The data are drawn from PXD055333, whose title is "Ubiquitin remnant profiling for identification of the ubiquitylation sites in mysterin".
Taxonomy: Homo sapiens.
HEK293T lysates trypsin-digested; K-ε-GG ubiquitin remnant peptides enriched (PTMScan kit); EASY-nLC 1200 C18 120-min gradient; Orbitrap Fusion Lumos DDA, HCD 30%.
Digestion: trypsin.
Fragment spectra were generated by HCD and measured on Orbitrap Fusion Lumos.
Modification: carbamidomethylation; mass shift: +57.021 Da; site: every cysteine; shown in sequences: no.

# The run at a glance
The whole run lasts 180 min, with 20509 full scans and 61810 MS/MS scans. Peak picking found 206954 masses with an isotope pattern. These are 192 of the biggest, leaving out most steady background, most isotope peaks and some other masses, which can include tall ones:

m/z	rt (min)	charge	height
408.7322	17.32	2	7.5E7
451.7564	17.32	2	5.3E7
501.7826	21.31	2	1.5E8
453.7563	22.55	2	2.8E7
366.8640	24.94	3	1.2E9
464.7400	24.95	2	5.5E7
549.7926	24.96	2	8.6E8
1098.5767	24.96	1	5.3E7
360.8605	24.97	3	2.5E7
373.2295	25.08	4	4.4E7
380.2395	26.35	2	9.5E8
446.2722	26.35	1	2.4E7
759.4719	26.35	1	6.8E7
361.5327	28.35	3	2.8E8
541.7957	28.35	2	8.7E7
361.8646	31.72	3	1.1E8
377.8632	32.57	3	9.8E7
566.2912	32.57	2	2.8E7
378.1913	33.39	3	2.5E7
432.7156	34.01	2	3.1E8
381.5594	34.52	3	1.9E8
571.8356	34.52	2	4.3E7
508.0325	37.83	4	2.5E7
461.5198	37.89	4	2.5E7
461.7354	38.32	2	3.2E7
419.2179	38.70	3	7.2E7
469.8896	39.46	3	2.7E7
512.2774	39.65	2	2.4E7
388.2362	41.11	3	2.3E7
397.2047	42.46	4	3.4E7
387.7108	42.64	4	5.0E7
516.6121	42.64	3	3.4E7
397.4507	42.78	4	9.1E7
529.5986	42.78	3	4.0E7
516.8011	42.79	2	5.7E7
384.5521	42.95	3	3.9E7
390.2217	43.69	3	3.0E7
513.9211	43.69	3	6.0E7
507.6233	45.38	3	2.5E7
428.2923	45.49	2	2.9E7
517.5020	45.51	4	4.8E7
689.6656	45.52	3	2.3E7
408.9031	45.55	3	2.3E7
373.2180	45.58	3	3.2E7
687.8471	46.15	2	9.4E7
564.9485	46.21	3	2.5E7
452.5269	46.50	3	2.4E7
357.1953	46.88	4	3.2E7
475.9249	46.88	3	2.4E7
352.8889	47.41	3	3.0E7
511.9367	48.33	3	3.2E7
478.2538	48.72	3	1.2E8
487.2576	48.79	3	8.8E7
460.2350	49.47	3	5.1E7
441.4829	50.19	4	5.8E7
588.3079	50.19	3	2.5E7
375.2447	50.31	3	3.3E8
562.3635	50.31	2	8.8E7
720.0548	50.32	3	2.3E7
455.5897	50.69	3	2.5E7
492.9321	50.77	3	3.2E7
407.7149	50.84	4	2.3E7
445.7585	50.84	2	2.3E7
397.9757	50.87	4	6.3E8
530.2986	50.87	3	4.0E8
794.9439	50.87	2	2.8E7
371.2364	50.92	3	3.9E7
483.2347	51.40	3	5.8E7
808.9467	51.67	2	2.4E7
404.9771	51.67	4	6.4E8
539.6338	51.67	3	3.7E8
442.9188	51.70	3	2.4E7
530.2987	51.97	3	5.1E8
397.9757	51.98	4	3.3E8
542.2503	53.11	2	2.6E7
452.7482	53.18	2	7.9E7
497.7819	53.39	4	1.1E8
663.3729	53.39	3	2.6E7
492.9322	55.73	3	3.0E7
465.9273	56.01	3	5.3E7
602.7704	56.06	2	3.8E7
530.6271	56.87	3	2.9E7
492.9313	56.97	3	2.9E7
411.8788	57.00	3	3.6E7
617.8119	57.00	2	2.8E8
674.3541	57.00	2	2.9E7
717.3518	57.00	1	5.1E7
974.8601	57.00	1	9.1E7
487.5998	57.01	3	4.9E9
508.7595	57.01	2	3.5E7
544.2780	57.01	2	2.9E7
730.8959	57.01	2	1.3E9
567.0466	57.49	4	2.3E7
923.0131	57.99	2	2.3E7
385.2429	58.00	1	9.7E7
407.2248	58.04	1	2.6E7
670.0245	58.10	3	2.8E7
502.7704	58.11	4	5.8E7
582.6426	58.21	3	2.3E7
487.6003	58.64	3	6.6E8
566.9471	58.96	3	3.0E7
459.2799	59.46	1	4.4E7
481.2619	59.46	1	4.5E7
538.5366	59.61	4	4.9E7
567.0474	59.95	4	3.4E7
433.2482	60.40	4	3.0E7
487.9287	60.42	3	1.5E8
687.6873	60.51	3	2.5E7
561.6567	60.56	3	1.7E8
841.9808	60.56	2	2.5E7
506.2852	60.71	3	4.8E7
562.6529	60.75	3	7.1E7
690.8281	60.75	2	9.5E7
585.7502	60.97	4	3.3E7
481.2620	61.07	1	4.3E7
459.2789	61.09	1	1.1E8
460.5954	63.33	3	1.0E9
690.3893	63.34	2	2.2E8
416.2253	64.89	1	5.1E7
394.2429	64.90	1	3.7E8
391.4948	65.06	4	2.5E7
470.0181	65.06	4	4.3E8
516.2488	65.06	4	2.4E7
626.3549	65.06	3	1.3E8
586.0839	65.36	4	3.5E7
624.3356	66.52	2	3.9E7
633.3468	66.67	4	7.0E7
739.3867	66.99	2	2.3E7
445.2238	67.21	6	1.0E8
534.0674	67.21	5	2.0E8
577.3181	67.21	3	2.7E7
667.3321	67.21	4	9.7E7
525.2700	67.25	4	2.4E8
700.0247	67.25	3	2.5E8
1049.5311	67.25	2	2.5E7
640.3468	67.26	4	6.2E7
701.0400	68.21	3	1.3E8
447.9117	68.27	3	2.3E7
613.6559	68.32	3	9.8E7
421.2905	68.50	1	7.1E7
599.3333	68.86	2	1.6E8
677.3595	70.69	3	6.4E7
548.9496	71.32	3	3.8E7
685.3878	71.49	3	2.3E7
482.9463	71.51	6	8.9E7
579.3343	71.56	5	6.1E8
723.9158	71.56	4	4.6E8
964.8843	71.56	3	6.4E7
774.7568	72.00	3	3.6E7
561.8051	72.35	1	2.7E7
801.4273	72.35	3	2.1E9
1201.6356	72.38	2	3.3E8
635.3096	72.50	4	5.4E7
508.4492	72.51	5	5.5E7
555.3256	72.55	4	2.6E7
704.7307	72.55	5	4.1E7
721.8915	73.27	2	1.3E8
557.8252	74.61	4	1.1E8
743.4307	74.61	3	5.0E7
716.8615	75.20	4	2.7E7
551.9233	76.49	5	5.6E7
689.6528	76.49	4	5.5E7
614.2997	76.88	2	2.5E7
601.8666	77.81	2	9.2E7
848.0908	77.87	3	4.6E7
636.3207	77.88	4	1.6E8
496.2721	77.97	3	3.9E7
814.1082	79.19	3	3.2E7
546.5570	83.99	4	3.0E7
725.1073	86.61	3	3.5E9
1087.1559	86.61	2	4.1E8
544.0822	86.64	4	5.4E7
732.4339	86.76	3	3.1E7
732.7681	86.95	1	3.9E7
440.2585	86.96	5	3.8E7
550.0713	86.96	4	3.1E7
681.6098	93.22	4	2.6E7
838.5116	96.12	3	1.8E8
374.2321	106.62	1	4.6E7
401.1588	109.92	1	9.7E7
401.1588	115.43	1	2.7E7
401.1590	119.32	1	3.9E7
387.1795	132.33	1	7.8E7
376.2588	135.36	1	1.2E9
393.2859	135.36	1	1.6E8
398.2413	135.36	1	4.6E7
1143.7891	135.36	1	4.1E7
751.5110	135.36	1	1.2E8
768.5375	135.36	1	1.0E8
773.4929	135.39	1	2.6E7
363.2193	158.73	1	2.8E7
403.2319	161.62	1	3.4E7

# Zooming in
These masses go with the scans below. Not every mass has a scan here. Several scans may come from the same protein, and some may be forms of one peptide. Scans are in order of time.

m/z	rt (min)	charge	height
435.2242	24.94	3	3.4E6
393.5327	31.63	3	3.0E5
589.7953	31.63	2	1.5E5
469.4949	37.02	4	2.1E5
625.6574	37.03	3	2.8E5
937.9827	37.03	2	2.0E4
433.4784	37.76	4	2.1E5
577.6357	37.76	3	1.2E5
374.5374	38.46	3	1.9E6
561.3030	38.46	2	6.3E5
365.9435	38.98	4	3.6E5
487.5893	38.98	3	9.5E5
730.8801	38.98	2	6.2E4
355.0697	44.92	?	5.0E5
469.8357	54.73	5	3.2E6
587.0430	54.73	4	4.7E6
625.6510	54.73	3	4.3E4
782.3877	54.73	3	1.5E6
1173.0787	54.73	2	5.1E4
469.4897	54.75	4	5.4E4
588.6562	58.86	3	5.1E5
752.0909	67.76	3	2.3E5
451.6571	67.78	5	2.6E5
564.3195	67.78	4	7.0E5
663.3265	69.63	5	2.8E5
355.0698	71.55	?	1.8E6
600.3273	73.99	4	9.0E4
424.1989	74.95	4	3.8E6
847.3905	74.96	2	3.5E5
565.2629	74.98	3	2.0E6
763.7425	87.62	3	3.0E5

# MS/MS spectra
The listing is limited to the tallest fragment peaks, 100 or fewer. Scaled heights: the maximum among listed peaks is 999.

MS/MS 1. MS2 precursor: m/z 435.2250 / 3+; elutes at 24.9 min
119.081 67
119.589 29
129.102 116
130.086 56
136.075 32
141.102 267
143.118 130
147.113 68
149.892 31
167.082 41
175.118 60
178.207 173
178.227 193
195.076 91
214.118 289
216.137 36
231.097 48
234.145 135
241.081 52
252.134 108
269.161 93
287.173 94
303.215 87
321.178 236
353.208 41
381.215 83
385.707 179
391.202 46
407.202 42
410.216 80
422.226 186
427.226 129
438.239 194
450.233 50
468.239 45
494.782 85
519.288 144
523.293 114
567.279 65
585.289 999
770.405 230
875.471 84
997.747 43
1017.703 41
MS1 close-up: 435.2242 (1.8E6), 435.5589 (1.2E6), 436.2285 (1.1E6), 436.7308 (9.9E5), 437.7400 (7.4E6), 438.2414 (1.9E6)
Ions assigned:
175.118 y1
303.215 y2
519.288 y4
381.215 y5^2
875.471 y6
438.239 y6^2
494.782 y7^2
523.293 y8^2
241.081 b2-18
231.097 a2
Interpretation: EEGINK(gg)SEKR
Confidence: 99%
Lower-ranked matches: none
Source protein: Poly [ADP-ribose] polymerase 1 (PARP1, P09874)

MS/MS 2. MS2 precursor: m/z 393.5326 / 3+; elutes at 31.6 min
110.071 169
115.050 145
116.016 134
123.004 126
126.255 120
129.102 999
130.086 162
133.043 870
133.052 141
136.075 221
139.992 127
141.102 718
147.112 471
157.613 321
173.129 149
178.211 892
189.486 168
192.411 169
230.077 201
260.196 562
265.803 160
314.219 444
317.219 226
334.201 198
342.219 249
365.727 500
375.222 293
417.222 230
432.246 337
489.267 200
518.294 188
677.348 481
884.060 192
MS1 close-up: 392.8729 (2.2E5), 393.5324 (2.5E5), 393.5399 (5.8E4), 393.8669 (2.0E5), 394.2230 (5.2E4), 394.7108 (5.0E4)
Ions assigned:
147.112 y1
260.196 y2
375.222 y3
489.267 y4
677.348 y6
342.219 b2
129.102 y1-18
130.086 y1-17
314.219 a2
133.043 C(cam) immonium
Interpretation: K(gg)VCSTNDLK
Confidence: 99%
Lower-ranked matches: none
Source protein: Poly [ADP-ribose] polymerase 1 (PARP1, P09874)

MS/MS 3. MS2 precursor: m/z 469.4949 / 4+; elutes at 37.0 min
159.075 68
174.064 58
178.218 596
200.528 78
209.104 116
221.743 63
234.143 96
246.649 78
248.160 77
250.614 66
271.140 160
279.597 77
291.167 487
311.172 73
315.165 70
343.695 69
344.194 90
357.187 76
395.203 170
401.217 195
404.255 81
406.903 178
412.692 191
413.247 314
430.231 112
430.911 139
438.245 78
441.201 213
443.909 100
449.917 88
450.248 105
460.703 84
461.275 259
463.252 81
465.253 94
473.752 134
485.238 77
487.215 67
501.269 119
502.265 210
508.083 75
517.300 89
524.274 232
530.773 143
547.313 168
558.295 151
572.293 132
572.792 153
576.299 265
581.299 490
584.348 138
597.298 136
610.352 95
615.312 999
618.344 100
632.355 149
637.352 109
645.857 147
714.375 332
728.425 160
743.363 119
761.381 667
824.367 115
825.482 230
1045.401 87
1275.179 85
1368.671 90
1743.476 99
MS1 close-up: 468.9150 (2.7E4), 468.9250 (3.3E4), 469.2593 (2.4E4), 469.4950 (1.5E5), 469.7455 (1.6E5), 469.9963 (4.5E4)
Ions assigned:
234.143 y2
291.167 y3
404.255 y4
461.275 y5
576.299 y6
761.381 y8
502.265 y9^2
530.773 y10^2
581.299 y11^2
430.231 b4
501.269 b5
558.295 b6
615.312 b7
714.375 b8
743.363 y8-18
572.293 y11-18^2
572.792 y11-17^2
597.298 b7-18
159.075 internal TG
315.165 internal GGVT
357.187 internal GK(gg)G
401.217 internal TGK(gg)
Interpretation: KTAEAGGVTGK(gg)GQDGIGSK
Confidence: 99%
Lower-ranked matches: none
Source protein: Poly [ADP-ribose] polymerase 1 (PARP1, P09874)

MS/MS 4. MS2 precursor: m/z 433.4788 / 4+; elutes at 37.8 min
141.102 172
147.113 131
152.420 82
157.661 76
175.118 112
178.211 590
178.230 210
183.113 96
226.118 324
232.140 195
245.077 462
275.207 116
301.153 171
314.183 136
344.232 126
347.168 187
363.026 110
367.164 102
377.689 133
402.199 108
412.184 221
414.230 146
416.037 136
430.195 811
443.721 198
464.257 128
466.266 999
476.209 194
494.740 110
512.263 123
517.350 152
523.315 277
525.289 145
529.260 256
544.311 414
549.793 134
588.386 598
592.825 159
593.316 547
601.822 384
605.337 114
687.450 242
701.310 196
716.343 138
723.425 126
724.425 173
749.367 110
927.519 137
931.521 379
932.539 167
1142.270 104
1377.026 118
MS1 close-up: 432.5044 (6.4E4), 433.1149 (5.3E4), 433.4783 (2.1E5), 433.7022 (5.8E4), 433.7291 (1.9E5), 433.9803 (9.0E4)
Ions assigned:
147.113 y1
275.207 y2
517.350 y3
588.386 y4
687.450 y5
344.232 y5^2
931.521 y7
466.266 y7^2
544.311 y9^2
601.822 y10^2
301.153 b3
430.195 b4
529.260 b5
701.310 b7
592.825 y10-18^2
593.316 y10-17^2
412.184 b4-18
402.199 a4
245.077 internal DE
314.183 internal AK(gg)
Interpretation: KGDEVDGVDEVAK(gg)KK
Confidence: 95%
Lower-ranked matches: none
Source protein: Poly [ADP-ribose] polymerase 1 (PARP1, P09874)

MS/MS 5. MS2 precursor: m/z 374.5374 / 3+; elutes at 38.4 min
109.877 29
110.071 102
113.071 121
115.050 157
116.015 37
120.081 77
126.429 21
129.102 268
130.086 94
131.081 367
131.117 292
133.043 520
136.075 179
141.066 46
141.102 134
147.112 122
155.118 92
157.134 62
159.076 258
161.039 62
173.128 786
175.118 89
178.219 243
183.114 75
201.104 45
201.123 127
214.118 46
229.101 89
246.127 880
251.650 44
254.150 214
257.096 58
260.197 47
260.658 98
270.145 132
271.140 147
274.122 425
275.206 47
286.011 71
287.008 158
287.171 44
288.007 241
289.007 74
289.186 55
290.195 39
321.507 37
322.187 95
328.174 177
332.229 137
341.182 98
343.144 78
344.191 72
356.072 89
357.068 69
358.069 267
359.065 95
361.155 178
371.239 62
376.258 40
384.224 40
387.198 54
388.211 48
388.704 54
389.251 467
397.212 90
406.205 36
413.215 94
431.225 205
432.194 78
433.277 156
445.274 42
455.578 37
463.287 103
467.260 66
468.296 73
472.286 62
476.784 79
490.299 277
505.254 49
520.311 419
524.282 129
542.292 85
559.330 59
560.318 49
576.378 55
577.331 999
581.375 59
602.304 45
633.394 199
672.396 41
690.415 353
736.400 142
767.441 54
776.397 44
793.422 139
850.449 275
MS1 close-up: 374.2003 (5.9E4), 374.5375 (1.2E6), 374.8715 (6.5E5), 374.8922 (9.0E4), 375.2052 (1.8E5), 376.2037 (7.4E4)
Ions assigned:
147.112 y1
389.251 y2
490.299 y3
577.331 y4
690.415 y5
850.449 y6
159.076 b2
432.194 b4
129.102 y1-18
130.086 y1-17
371.239 y2-18
472.286 y3-18
672.396 y5-18
141.066 b2-18
254.150 b3-18
131.081 a2
343.144 internal SLC-18
361.155 internal SLC
413.215 internal STK(gg)-18
431.225 internal STK(gg)
133.043 C(cam) immonium
Interpretation: ASLCISTK(gg)K
Confidence: 99%
Lower-ranked matches: none
Source protein: Poly [ADP-ribose] polymerase 1 (PARP1, P09874)

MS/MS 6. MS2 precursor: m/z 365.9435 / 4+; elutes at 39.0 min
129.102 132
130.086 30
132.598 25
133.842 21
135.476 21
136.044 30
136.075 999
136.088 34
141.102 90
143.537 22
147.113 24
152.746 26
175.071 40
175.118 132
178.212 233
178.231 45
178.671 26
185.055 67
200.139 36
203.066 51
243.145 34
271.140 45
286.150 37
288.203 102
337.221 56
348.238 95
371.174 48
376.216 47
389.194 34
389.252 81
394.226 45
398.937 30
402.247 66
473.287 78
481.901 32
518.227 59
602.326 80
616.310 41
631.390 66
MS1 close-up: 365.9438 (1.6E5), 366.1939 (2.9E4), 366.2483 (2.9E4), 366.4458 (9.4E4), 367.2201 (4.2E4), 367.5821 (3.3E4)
Ions assigned:
175.118 y1
288.203 y2
402.247 y3
473.287 y4
602.326 y5
518.227 b4
371.174 b3-18
Interpretation: KMEEVK(gg)EANIR
Confidence: 98%
Lower-ranked matches: none
Source protein: Poly [ADP-ribose] polymerase 1 (PARP1, P09874)

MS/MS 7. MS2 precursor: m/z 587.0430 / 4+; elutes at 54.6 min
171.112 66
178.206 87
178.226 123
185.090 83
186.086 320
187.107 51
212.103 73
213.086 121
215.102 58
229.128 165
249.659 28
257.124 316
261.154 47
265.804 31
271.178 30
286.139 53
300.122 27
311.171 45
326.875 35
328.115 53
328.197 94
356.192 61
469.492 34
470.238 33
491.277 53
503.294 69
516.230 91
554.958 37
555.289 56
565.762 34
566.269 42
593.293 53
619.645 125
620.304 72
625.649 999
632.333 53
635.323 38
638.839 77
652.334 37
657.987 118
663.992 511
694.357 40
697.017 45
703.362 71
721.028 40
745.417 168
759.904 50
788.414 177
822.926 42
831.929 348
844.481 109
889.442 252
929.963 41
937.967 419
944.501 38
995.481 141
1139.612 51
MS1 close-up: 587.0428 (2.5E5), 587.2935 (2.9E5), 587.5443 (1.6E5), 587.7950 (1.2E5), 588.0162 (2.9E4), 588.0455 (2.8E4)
Ions assigned:
261.154 y3
503.294 y4
632.333 y5
745.417 y6
844.481 y7
491.277 y8^2
1139.612 y10
638.839 y11^2
703.362 y12^2
759.904 y13^2
788.414 y14^2
831.929 y15^2
554.958 y15^3
889.442 y16^2
593.293 y16^3
937.967 y17^2
625.649 y17^3
995.481 y18^2
663.992 y18^3
697.017 y19^3
186.086 b3
257.124 b4
356.192 b5
187.107 y2-17
694.357 y12-18^2
822.926 y15-18^2
229.128 a4
328.197 a5
171.112 internal AV
185.090 internal DP-28
213.086 internal DP
215.102 internal VD
286.139 internal AVD
328.115 internal DPD
555.289 y15^3+i
Interpretation: GGAAVDPDSGLEHSAHVLEK(gg)GGK
Confidence: 98%
Lower-ranked matches: none
Source protein: Poly [ADP-ribose] polymerase 1 (PARP1, P09874)

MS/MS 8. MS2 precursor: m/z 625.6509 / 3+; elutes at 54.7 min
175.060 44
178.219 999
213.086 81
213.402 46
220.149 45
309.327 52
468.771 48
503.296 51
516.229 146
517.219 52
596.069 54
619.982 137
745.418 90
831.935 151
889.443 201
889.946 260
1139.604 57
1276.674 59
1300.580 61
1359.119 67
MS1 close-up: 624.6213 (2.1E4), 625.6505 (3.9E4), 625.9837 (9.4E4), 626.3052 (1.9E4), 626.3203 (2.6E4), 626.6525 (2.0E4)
Relative to scan 7, this peptide measures about 470.21 Da lighter. The two peak together, so the shorter may have broken off the longer in the ion source. Recurring here: that scan's y4, y6, y10, y15^2 and y16^2.
Ions assigned:
503.296 y4
745.418 y6
1139.604 y10
1276.674 y11
831.935 y15^2
889.443 y16^2
213.086 b2
516.229 b10^2
889.946 y16^2+i
Interpretation: PDSGLEHSAHVLEK(gg)GGK
Confidence: 90%
Lower-ranked matches: none
Source protein: Poly [ADP-ribose] polymerase 1 (PARP1, P09874)

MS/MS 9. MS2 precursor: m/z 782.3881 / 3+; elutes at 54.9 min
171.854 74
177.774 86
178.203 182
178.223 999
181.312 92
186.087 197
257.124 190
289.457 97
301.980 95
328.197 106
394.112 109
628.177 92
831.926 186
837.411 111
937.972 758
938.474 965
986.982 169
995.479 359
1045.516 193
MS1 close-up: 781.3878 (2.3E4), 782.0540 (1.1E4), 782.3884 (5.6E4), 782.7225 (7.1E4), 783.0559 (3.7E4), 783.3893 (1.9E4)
Ions assigned:
831.926 y15^2
937.972 y17^2
995.479 y18^2
186.087 b3
257.124 b4
986.982 y18-17^2
938.474 y17^2+i
Interpretation: GGAAVDPDSGLEHSAHVLEK(gg)GGK
Confidence: 50%
Lower-ranked matches: GGAAVDPDSGLEHSAHVLEKGGK(gg) (10%)
Localization is not certain.
Source protein: Poly [ADP-ribose] polymerase 1 (PARP1, P09874), if the peptide is right

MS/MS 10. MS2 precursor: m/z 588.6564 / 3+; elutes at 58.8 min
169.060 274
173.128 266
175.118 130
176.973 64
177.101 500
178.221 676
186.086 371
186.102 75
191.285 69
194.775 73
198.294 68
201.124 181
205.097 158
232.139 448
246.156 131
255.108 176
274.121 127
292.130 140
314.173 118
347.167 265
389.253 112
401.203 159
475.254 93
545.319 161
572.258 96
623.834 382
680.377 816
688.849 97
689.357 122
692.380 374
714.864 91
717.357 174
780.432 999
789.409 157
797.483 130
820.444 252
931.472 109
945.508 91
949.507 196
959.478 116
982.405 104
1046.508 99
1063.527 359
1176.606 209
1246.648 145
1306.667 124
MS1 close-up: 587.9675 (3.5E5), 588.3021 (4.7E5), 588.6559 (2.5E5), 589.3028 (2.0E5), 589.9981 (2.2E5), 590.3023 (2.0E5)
Ions assigned:
389.253 y2
1246.648 y10
623.834 y10^2
680.377 y11^2
780.432 y13^2
205.097 b2
292.130 b3
274.121 b3-18
177.101 a2
314.173 internal EAL
Interpretation: GFSLLATEDKEALK(gg)K
Confidence: 65%
Lower-ranked matches: GFSLLATEDKEALKK(gg) (15%); GFSLLATEDK(gg)EALKK (10%)
Localization is not certain.
Source protein: Poly [ADP-ribose] polymerase 1 (PARP1, P09874)

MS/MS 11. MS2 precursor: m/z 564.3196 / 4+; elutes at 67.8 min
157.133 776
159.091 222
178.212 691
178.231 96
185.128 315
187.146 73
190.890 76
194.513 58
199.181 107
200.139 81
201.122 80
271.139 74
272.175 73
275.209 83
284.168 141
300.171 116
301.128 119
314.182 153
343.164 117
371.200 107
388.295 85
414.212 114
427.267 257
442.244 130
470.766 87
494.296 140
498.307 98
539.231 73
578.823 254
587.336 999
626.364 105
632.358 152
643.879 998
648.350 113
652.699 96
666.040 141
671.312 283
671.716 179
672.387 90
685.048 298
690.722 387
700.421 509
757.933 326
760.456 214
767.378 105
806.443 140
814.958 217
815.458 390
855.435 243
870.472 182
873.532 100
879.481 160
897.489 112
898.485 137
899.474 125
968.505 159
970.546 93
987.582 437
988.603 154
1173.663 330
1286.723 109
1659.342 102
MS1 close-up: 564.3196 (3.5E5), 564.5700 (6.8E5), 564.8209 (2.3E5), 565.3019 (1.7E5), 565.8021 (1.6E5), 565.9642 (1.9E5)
Ions assigned:
275.209 y2
388.295 y3
632.358 y5
760.456 y6
873.532 y7
987.582 y8
494.296 y8^2
1173.663 y9
587.336 y9^2
643.879 y10^2
700.421 y11^2
757.933 y12^2
814.958 y13^2
690.722 y16^3
185.128 b2
427.267 b3
498.307 b4
626.364 b5
855.435 b7
968.505 b8
970.546 y8-17
578.823 y9-17^2
806.443 y13-17^2
870.472 y14-17^2
157.133 a2
272.175 internal IW-28
300.171 internal IW
301.128 internal WN
314.182 internal K(gg)A
343.164 internal NDL
414.212 internal IWN
442.244 internal K(gg)AQ
159.091 W immonium
815.458 y13^2+i
Interpretation: ALK(gg)AQNDLIWNIKDELKK
Confidence: 99%
Lower-ranked matches: none
Source protein: Poly [ADP-ribose] polymerase 1 (PARP1, P09874)

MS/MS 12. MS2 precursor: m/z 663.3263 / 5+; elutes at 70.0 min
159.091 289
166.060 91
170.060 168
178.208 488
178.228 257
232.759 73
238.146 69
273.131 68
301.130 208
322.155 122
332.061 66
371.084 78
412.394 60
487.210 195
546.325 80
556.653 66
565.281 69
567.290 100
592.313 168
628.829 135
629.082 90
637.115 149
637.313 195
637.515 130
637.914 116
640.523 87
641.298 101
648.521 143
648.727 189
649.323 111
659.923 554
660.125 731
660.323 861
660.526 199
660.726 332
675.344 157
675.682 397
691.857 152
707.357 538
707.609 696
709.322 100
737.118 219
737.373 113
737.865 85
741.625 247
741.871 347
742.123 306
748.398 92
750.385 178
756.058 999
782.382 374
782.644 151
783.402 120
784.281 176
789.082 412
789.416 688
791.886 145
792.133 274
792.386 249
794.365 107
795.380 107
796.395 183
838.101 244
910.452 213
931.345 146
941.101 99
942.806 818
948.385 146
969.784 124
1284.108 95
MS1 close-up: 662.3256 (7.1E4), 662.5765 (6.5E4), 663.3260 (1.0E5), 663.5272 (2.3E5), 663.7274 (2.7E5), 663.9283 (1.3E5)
Ions assigned:
238.146 y4^2
546.325 y5
691.857 y12^2
748.398 y13^2
675.344 y17^3
756.058 y18^3
789.082 y19^3
838.101 y20^3
910.452 y22^3
942.806 y23^3
487.210 b3
948.385 b7
322.155 a2
659.923 precursor-17^5
159.091 W immonium
660.125 precursor-17^5+i
660.323 precursor-17^5+2i
660.526 precursor-17^5+3i
789.416 y19^3+i
Interpretation: WYHPGCFVK(gg)NREELGFRPEYSASQLK
Confidence: 85%
Lower-ranked matches: none
Source protein: Poly [ADP-ribose] polymerase 1 (PARP1, P09874)

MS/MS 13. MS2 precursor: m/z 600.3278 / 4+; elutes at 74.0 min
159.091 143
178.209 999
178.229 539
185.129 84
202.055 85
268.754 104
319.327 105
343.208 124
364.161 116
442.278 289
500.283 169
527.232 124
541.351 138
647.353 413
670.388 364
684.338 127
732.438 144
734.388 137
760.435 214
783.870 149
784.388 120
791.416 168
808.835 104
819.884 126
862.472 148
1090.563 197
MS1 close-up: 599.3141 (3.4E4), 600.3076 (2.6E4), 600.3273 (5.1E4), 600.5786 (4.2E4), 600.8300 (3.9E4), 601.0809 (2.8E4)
Ions assigned:
343.208 y3
442.278 y4
541.351 y5
670.388 y6
734.388 b6
791.416 b7
862.472 b8
1090.563 b10
159.091 W immonium
Interpretation: HILSPWGAEVK(gg)AEPVEVVAPR
Confidence: 90%
Lower-ranked matches: none
Source protein: Poly [ADP-ribose] polymerase 1 (PARP1, P09874)

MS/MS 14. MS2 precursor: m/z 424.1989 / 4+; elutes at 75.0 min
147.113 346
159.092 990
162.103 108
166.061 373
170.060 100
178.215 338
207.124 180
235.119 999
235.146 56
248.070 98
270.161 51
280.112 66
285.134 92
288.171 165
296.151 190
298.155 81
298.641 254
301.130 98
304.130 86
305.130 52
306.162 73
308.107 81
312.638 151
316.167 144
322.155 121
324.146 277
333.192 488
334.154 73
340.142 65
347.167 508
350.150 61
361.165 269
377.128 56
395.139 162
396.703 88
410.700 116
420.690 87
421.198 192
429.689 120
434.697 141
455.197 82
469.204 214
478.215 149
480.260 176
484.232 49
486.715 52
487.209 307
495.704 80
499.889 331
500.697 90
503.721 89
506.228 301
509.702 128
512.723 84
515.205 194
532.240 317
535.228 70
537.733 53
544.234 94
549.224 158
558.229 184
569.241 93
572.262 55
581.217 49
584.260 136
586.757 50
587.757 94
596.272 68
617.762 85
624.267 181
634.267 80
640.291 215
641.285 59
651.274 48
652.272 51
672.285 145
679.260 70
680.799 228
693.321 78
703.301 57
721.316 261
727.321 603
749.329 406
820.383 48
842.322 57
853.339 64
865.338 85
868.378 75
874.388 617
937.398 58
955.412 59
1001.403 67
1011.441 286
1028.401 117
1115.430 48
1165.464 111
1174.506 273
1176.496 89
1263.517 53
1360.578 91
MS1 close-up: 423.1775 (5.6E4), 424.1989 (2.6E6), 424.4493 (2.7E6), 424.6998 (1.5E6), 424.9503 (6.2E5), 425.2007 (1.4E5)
Ions assigned:
147.113 y1
333.192 y2
480.260 y3
640.291 y4
727.321 y5
874.388 y6
1011.441 y7
506.228 y7^2
1174.506 y8
587.757 y8^2
1360.578 y9
680.799 y9^2
749.329 y10^2
499.889 y10^3
532.240 y11^3
820.383 b6
410.700 b6^2
484.232 b7^2
316.167 y2-17
672.285 b10-18^2
377.128 internal FSC-18
395.139 internal FSC
421.198 internal PHW
487.209 internal HWY
535.228 internal YHFS
581.217 internal SCFW
584.260 internal PHWY
624.267 internal HWYH
721.316 internal PHWYH
159.092 W immonium
Interpretation: VPHWYHFSCFWK
Confidence: 99%
Lower-ranked matches: none
Source protein: Poly [ADP-ribose] polymerase 1 (PARP1, P09874)

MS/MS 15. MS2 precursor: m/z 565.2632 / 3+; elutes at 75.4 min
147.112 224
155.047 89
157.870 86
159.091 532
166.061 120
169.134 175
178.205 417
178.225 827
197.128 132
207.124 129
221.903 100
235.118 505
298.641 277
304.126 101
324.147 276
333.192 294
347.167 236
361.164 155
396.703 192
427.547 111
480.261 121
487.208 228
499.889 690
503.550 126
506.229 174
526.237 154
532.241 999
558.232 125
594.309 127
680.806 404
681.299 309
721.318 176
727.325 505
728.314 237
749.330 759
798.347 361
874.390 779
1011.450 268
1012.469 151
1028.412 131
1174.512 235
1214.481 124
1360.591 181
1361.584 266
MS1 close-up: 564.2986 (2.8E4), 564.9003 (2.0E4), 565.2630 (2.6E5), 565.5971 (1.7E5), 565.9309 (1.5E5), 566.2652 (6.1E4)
The same neutral mass as scan 14, at another charge and at about the same time. The peaks in common include that scan's y7, y7^2, y8, y9, y9^2, y10^2, y10^3 and y11^3.
Ions assigned:
147.112 y1
333.192 y2
480.261 y3
727.325 y5
874.390 y6
1011.450 y7
506.229 y7^2
1174.512 y8
1360.591 y9
680.806 y9^2
749.330 y10^2
499.889 y10^3
532.241 y11^3
197.128 b2
1361.584 b10
681.299 b10^2
169.134 a2
207.124 internal PH-28
235.118 internal PH
324.147 internal HW
487.208 internal HWY
721.318 internal PHWYH
159.091 W immonium
Interpretation: VPHWYHFSCFWK
Confidence: 99%
Lower-ranked matches: none
Source protein: Poly [ADP-ribose] polymerase 1 (PARP1, P09874)

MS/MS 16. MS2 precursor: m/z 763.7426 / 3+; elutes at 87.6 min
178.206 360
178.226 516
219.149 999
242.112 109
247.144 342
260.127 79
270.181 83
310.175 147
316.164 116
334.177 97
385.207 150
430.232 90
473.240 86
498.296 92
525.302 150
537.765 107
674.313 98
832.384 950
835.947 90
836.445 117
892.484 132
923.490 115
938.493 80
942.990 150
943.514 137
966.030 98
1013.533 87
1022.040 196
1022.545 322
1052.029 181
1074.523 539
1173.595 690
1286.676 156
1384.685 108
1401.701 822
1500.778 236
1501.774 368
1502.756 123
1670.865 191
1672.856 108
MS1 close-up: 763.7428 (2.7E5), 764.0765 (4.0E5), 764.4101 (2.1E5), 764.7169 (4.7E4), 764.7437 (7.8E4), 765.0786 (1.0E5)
Ions assigned:
310.175 y2
473.240 y3
674.313 y5
832.384 y7
1074.523 y8
537.765 y8^2
1173.595 y9
1286.676 y10
1401.701 y11
1500.778 y12
1670.865 y14
835.947 y14^2
892.484 y15^2
1022.040 y18^2
247.144 b2
334.177 b3
1384.685 y11-17
1013.533 y18-17^2
316.164 b3-18
219.149 a2
242.112 internal SAT-18
260.127 internal SAT
270.181 internal GLV
385.207 internal GLVD
836.445 y14^2+i
1022.545 y18^2+i
1501.774 y12+i
Interpretation: VFSATLGLVDIVK(gg)GTNSYYK
Confidence: 99%
Lower-ranked matches: none
Source protein: Poly [ADP-ribose] polymerase 1 (PARP1, P09874)

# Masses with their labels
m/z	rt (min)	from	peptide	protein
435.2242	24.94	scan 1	EEGINK(gg)SEKR	PARP1
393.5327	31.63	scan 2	K(gg)VCSTNDLK	PARP1
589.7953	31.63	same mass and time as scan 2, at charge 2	K(gg)VCSTNDLK	PARP1
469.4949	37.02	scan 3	KTAEAGGVTGK(gg)GQDGIGSK	PARP1
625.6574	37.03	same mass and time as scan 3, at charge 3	KTAEAGGVTGK(gg)GQDGIGSK	PARP1
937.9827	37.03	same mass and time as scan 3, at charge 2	KTAEAGGVTGK(gg)GQDGIGSK	PARP1
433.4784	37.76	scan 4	KGDEVDGVDEVAK(gg)KK	PARP1
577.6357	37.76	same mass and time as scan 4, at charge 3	KGDEVDGVDEVAK(gg)KK	PARP1
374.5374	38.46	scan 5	ASLCISTK(gg)K	PARP1
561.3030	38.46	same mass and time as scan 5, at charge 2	ASLCISTK(gg)K	PARP1
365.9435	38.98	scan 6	KMEEVK(gg)EANIR	PARP1
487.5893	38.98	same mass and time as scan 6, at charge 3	KMEEVK(gg)EANIR	PARP1
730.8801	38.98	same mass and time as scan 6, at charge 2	KMEEVK(gg)EANIR	PARP1
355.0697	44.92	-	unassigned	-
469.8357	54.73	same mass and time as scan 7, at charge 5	GGAAVDPDSGLEHSAHVLEK(gg)GGK	PARP1
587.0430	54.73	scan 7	GGAAVDPDSGLEHSAHVLEK(gg)GGK	PARP1
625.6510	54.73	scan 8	PDSGLEHSAHVLEK(gg)GGK	PARP1
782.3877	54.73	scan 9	GGAAVDPDSGLEHSAHVLEK(gg)GGK (only a guess)	PARP1, if the peptide is right
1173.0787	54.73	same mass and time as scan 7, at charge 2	GGAAVDPDSGLEHSAHVLEK(gg)GGK	PARP1
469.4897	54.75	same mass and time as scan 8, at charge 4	PDSGLEHSAHVLEK(gg)GGK	PARP1
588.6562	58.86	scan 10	GFSLLATEDKEALK(gg)K (site uncertain)	PARP1
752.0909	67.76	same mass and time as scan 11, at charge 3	ALK(gg)AQNDLIWNIKDELKK	PARP1
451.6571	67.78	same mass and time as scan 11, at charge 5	ALK(gg)AQNDLIWNIKDELKK	PARP1
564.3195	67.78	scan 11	ALK(gg)AQNDLIWNIKDELKK	PARP1
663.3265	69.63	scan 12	WYHPGCFVK(gg)NREELGFRPEYSASQLK	PARP1
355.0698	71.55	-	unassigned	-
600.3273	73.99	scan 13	HILSPWGAEVK(gg)AEPVEVVAPR	PARP1
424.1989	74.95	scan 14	VPHWYHFSCFWK	PARP1
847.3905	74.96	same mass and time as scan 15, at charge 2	VPHWYHFSCFWK	PARP1
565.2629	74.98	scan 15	VPHWYHFSCFWK	PARP1
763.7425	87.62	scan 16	VFSATLGLVDIVK(gg)GTNSYYK	PARP1

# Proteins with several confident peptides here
- Scans 1, 2, 3, 4, 5, 6, 7, 8, 10, 11, 12, 13, 14, 15 and 16: 14 peptides of Poly [ADP-ribose] polymerase 1 (PARP1, P09874). These scans cover residues 48-59, 87-105, 157-197, 209-223, 237-262, 426-434, 442-452, 476-496, 513-522 and 529-571 of its 1014 residues. Scan 9 may belong here too.